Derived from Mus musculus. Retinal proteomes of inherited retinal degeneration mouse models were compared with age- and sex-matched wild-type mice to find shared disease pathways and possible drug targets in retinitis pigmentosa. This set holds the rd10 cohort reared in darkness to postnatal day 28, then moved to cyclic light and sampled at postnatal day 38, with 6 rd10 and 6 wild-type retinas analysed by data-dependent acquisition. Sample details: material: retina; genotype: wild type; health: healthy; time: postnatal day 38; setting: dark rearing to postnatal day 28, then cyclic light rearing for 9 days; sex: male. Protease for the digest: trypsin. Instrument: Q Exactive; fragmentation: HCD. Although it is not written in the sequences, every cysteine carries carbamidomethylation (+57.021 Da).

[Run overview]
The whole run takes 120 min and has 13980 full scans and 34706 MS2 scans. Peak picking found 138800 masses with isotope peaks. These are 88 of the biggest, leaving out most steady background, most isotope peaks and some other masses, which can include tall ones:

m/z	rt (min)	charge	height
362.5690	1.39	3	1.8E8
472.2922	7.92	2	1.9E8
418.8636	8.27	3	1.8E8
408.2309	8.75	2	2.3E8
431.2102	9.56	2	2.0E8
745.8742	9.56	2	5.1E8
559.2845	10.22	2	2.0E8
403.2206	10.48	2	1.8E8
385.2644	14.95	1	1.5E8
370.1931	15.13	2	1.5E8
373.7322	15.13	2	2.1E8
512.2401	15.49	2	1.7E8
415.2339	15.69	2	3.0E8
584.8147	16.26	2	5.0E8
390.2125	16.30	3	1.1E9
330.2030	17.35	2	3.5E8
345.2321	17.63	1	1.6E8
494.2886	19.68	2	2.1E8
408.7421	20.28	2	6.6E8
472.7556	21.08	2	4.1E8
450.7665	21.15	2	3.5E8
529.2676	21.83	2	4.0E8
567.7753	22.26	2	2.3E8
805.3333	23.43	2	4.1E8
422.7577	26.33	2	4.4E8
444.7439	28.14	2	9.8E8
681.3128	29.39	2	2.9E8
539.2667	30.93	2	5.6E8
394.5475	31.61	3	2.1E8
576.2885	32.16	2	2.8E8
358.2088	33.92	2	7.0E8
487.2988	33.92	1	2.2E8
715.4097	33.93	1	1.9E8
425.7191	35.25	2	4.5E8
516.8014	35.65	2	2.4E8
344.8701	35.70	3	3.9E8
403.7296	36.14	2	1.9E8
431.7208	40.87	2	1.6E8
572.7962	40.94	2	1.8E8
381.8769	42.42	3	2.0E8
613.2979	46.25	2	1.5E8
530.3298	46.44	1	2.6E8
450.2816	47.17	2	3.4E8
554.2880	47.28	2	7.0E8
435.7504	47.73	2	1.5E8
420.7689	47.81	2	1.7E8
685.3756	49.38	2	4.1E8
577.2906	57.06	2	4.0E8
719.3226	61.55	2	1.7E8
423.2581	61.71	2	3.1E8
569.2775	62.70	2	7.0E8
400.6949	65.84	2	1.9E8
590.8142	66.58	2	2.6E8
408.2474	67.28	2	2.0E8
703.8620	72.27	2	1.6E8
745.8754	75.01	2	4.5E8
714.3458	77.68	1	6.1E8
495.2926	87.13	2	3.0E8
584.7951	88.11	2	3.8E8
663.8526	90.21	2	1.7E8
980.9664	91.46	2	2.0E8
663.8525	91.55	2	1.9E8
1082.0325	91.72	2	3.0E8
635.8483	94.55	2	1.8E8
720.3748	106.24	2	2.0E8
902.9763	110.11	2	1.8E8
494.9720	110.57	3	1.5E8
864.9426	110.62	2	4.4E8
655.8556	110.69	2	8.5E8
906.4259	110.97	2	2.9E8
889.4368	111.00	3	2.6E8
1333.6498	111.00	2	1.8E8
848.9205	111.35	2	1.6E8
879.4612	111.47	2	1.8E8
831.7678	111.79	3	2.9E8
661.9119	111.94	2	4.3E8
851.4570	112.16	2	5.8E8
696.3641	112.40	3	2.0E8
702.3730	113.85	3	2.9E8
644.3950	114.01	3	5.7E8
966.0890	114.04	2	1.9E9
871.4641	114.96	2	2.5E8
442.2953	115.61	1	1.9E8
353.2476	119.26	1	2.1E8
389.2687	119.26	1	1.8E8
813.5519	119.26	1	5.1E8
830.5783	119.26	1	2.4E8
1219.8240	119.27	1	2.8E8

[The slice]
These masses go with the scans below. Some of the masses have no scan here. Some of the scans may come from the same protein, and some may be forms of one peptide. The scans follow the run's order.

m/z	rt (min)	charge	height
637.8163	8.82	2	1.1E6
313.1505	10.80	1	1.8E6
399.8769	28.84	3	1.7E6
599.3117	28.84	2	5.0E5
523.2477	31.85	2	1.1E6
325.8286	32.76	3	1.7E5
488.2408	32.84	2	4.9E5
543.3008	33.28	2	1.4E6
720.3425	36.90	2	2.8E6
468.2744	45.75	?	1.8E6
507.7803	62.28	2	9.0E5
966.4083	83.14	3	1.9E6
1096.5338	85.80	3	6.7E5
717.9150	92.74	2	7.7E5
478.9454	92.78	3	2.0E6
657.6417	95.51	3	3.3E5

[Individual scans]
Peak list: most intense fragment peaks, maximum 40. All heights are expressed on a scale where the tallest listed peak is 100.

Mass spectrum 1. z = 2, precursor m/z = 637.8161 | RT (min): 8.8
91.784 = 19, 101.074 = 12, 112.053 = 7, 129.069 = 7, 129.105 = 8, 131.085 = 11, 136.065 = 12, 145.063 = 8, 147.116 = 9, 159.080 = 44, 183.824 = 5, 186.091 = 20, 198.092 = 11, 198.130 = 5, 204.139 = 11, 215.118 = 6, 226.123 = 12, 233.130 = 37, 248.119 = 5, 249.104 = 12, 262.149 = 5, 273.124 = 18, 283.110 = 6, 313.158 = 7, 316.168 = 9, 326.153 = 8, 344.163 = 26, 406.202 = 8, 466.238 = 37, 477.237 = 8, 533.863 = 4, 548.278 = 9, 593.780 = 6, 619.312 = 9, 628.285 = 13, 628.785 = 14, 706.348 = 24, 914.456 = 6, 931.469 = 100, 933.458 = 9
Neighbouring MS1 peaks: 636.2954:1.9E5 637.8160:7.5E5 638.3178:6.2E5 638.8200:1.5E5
Annotated peaks: 262.149 y2 | 406.202 y4 | 477.237 y5 | 548.278 y6
Putative peptide: GAPQRESAASGSR picked at isotope +1
Assignment confidence: very likely, 85%
Source protein: 182 kDa tankyrase-1-binding protein (Tnks1bp1, P58871)

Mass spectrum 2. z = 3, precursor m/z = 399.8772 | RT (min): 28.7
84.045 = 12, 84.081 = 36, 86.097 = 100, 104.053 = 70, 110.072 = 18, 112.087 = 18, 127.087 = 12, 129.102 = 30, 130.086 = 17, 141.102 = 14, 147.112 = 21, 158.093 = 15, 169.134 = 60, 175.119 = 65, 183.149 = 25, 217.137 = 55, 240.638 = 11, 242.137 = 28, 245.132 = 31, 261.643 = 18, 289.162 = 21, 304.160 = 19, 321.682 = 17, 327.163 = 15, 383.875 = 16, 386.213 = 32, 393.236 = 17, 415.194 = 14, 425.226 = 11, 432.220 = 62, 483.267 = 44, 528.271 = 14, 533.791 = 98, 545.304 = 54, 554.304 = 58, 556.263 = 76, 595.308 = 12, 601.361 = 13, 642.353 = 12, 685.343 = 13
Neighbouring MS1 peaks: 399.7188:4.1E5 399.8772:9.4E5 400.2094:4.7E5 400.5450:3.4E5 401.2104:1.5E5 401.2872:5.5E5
Annotated peaks: 84.045 imm(E-H2O) | 86.097 imm(L/I) | 104.053 imm(M) | 112.087 imm(R-NH3) | 158.093 y1-NH3 | 175.119 y1 | 304.160 y2 | 321.682 y5++ | 327.163 b7++ | 415.194 y3-NH3 | 432.220 y3 | 528.271 a6 | 533.791 y10++ | 545.304 y4 | 556.263 b6 | 642.353 y5
Putative peptide: MGRGPGPLQER
Assignment confidence: near certain, 99%
Source protein: Matrin-3 (Matr3, Q8K310)
Likely co-fragmented peptide: IMAPPGGR/2 at m/z 399.72, with 245.132 b2 | 289.162 y3 | 386.213 y4 | 483.267 y5 | 554.304 y6 | 685.343 y7

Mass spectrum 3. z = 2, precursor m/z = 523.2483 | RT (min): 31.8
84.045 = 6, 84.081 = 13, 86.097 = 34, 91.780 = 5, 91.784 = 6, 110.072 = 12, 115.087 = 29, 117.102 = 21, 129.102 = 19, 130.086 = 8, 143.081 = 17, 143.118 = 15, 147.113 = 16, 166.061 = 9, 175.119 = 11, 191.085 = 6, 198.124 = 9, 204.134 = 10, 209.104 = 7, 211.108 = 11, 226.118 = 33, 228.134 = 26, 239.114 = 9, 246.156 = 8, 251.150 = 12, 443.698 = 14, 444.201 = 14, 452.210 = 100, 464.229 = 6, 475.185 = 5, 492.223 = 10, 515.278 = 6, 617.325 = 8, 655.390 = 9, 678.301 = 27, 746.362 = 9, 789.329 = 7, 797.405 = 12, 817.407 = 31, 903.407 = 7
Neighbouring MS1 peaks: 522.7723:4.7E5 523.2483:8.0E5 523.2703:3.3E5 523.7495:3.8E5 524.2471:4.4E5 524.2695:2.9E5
Annotated peaks: 84.045 imm(Q-NH3) | 84.081 imm(K-NH3) | 115.087 a2 | 129.102 y1-H2O | 130.086 y1-NH3 | 143.081 b2 | 147.113 y1 | 204.134 y2 | 443.698 y7-NH3++ | 444.201 y7-NH3++ isotope | 452.210 y7++ | 492.223 y4 | 678.301 y5 | 789.329 y6-NH3 | 903.407 y7
Putative peptide: AAPQWCQGK
Assignment confidence: near certain, 99%
Source protein: Myc box-dependent-interacting protein 1 (Bin1, O08539)

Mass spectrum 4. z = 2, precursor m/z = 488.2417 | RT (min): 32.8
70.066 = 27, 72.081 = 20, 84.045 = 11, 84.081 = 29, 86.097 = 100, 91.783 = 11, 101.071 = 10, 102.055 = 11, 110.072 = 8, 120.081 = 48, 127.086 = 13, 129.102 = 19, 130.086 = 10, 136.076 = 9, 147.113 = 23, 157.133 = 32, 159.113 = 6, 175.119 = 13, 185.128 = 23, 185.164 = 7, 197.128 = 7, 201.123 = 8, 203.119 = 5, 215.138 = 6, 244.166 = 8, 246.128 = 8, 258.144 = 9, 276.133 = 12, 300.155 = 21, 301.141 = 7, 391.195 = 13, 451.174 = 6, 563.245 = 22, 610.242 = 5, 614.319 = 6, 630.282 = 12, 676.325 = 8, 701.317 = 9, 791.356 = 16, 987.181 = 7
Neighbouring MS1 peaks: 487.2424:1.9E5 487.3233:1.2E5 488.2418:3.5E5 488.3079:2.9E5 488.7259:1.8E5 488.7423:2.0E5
Annotated peaks: 84.045 imm(E-H2O) | 86.097 imm(L/I) | 102.055 imm(E) | 157.133 a2 | 175.119 y1 | 185.128 b2 | 300.155 b3 | 391.195 y3 | 563.245 y5 | 676.325 y6 | 791.356 y7
Putative peptide: LADLGDSER
Assignment confidence: near certain, 99%
Source protein: G-patch domain and KOW motifs-containing protein (Gpkow, Q56A08)

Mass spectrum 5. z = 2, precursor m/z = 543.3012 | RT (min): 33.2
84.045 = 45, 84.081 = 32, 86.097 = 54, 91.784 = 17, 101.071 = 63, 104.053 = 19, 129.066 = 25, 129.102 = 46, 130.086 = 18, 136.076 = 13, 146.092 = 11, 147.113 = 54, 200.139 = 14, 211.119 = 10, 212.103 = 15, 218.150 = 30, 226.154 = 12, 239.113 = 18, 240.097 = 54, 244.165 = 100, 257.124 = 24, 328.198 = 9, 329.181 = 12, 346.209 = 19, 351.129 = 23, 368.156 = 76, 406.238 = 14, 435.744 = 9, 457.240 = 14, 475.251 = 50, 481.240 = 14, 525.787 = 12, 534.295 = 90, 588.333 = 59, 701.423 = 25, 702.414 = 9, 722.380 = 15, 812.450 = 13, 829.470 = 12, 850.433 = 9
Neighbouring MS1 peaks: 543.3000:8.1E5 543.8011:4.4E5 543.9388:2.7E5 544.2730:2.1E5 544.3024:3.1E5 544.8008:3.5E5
Annotated peaks: 84.045 imm(E-H2O) | 84.081 imm(K-NH3) | 86.097 imm(L/I) | 101.071 a1 | 129.102 y1-H2O | 130.086 y1-NH3 | 147.113 y1 | 200.139 y2-H2O | 218.150 y2 | 239.113 b2-H2O | 240.097 b2-NH3 | 257.124 b2 | 328.198 y3-H2O | 329.181 y3-NH3 | 346.209 y3 | 368.156 b3-NH3 | 406.238 y7-H2O++ | 457.240 y4-H2O | 475.251 y4 | 481.240 b4-NH3 | 534.295 prec-H2O++ | 588.333 y5 | 701.423 y6 | 722.380 b6-H2O | 812.450 y7-NH3 | 829.470 y7 | 850.433 b7-H2O
Putative peptide: QQQLLEQAK
Assignment confidence: near certain, 99%
Source protein: Cyclic nucleotide-gated channel beta-1 (Cngb1, E1AZ71)

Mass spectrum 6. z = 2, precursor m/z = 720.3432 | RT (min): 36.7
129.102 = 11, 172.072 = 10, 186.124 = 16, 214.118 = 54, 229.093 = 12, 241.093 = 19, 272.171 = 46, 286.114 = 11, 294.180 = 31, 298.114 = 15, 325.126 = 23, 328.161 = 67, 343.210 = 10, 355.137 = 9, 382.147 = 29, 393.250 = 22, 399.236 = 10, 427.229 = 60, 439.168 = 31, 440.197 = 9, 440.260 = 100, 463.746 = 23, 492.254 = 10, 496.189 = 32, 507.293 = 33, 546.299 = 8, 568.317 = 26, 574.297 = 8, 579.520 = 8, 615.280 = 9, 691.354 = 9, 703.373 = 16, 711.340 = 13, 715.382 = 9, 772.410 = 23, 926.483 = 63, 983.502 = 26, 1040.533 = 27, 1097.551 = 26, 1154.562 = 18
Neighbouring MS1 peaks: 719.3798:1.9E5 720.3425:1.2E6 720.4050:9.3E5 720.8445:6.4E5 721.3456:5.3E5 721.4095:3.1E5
Annotated peaks: 172.072 b3 | 229.093 b4 | 272.171 y2 | 286.114 b5 | 325.126 b6-H2O | 343.210 y3 | 382.147 b7-H2O | 439.168 b8-H2O | 440.260 y4 | 463.746 y9++ | 492.254 y10++ | 496.189 b9-H2O | 568.317 y5 | 711.340 prec-H2O++ | 715.382 y6 | 772.410 y7 | 926.483 y9 | 983.502 y10 | 1040.533 y11 | 1097.551 y12 | 1154.562 y13
Putative peptide: GGGGGGGGGPGGFQPAPR
Assignment confidence: near certain, 99%
Source protein: Transcriptional regulator protein Pur-beta (Purb, O35295)

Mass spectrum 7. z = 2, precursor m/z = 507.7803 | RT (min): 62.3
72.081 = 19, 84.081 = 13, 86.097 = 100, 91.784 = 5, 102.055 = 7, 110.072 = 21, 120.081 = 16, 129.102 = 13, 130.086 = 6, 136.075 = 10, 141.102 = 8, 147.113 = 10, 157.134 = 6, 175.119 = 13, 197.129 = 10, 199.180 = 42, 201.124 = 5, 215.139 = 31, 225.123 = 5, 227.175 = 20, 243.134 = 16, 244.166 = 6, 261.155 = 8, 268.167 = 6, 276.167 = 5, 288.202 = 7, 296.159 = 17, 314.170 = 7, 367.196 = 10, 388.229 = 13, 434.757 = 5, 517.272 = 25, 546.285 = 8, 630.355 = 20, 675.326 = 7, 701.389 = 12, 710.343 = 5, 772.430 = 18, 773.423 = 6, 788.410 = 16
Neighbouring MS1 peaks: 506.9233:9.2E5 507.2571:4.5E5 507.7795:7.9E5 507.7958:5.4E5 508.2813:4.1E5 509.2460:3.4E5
Annotated peaks: 86.097 imm(L/I) | 102.055 a1 | 175.119 y1 | 215.139 a2 | 225.123 b2-H2O | 243.134 b2 | 296.159 b3-H2O | 314.170 b3 | 367.196 b4-H2O | 388.229 y4 | 517.272 y5 | 630.355 y6 | 701.389 y7 | 772.430 y8
Putative peptide: ELAALEAAAR
Assignment confidence: near certain, 99%
Source protein: Cyclic nucleotide-gated channel beta-1 (Cngb1, E1AZ71)

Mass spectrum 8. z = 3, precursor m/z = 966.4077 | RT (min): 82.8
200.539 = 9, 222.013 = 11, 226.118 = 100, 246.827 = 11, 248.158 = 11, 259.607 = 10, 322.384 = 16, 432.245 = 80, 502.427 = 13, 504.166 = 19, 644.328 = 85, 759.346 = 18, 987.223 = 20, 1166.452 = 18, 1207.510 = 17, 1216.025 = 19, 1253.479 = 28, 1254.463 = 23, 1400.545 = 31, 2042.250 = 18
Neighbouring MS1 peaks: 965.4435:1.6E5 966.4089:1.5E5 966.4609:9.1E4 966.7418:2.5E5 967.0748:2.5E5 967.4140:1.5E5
Annotated peaks: 226.118 internal-PQ | 248.158 y2 | 432.245 y4 | 644.328 y6 | 759.346 y7 | 1166.452 y10 | 1253.479 y11 | 1400.545 y12
Putative peptide: [Acetyl]-AEPQPASSGLTDETAFSCCSDPDPSTK
Assignment confidence: very likely, 90%
Source protein: Lactoylglutathione lyase (Glo1, Q9CPU0)

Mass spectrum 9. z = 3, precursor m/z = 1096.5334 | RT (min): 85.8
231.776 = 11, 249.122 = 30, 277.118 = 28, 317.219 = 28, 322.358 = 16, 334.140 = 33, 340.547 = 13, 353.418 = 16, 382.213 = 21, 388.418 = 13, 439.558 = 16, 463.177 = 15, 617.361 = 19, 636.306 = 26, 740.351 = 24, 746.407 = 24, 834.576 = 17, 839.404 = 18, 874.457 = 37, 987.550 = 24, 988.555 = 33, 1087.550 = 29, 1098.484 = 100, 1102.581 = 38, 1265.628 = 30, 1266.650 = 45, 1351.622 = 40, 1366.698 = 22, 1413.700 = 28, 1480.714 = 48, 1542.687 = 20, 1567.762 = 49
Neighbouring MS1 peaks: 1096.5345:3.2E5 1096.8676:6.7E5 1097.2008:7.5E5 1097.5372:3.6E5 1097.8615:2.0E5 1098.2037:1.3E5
Annotated peaks: 249.122 a2 | 277.118 b2 | 317.219 y3 | 334.140 b3 | 463.177 b4 | 617.361 y6 | 636.306 internal-PATHTQ | 740.351 b14++ | 746.407 y7 | 839.404 y15-H2O++ | 874.457 y8 | 987.550 y9 | 1098.484 b10 | 1102.581 y10 | 1265.628 y11 | 1351.622 b13 | 1366.698 y12 | 1480.714 y13 | 1567.762 y14
Putative peptide: FEGEPATHTQPGVQLQSNTYDLQESNVGLK
Assignment confidence: near certain, 99%
Source protein: Septin-6 (Septin6, Q9R1T4)

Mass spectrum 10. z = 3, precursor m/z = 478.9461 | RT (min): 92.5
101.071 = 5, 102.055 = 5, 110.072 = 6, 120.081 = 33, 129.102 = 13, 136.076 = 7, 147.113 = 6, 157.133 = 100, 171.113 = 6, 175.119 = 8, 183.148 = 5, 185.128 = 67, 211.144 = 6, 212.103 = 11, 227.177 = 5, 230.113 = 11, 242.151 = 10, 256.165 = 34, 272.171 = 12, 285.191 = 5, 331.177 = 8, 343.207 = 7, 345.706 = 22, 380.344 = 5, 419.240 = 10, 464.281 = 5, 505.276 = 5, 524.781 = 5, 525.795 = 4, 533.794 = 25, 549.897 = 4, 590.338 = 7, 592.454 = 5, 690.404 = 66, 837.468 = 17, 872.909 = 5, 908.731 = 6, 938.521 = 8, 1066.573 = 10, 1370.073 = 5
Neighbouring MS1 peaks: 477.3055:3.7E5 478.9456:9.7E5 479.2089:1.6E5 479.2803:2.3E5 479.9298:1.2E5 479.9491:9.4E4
Annotated peaks: 110.072 imm(H) | 120.081 imm(F) | 157.133 a2 | 171.113 internal-LG | 175.119 y1 | 183.148 internal-PL-CO | 185.128 b2 | 211.144 internal-PL | 212.103 internal-GAT-H2O | 230.113 internal-GAT | 242.151 internal-ALG | 256.165 b3 | 272.171 y2 | 343.207 y3 | 345.706 y6++ | 419.240 y7++ | 505.276 y9++ | 533.794 y10++ | 590.338 y11++ | 690.404 y6 | 837.468 y7 | 938.521 y8 | 1066.573 y10
Putative peptide: ALALGATFPLHAPR
Assignment confidence: near certain, 99%
Source protein: Regulator of G-protein signaling 9-binding protein (Rgs9bp, Q148R9)

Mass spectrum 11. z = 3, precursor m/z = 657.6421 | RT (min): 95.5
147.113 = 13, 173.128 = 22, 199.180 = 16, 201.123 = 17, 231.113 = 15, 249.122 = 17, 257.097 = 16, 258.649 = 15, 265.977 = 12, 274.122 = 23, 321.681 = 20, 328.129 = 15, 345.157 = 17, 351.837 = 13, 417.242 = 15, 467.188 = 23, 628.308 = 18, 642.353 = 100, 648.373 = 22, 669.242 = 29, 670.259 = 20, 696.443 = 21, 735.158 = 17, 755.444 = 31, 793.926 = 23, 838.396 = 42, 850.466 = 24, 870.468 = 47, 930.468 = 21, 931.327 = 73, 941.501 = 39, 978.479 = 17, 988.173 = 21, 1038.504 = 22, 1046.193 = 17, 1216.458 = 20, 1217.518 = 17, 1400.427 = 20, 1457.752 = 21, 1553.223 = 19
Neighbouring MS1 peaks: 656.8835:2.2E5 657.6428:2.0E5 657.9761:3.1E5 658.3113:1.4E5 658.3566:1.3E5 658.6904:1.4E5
Annotated peaks: 321.681 y5++ | 417.242 y3 | 467.188 b4 | 642.353 y5 | 669.242 b6 | 755.444 y6 | 870.468 y7 | 931.327 b8 | 941.501 y8 | 1216.458 b11
Putative peptide: HEAESDFDVADLPQLER
Assignment confidence: near certain, 99%
Source protein: Regulator of G-protein signaling 9-binding protein (Rgs9bp, Q148R9)

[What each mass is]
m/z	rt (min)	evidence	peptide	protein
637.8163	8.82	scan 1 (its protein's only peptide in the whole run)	GAPQRESAASGSR picked at isotope +1	Tnks1bp1 (rests on one peptide)
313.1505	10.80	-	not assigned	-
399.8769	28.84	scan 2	MGRGPGPLQER	Matr3
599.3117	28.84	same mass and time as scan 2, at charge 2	MGRGPGPLQER	Matr3
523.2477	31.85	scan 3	AAPQWCQGK	Bin1
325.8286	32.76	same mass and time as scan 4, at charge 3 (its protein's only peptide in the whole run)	LADLGDSER	Gpkow (rests on one peptide)
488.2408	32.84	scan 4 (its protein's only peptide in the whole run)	LADLGDSER	Gpkow (rests on one peptide)
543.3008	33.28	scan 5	QQQLLEQAK	Cngb1
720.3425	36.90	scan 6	GGGGGGGGGPGGFQPAPR	Purb
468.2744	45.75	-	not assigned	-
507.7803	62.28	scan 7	ELAALEAAAR	Cngb1
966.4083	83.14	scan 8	[Acetyl]-AEPQPASSGLTDETAFSCCSDPDPSTK	Glo1
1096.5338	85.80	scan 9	FEGEPATHTQPGVQLQSNTYDLQESNVGLK	Septin6
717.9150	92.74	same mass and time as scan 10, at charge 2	ALALGATFPLHAPR	Rgs9bp
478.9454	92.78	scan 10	ALALGATFPLHAPR	Rgs9bp
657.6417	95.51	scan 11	HEAESDFDVADLPQLER	Rgs9bp

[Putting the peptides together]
- Scans 5 and 7: 2 peptides of Cyclic nucleotide-gated channel beta-1 (Cngb1, E1AZ71). These scans cover residues 1214-1232 of its 1325 residues.
- Scans 10 and 11: 2 peptides of Regulator of G-protein signaling 9-binding protein (Rgs9bp, Q148R9). These scans cover residues 96-109 and 136-152 of its 237 residues.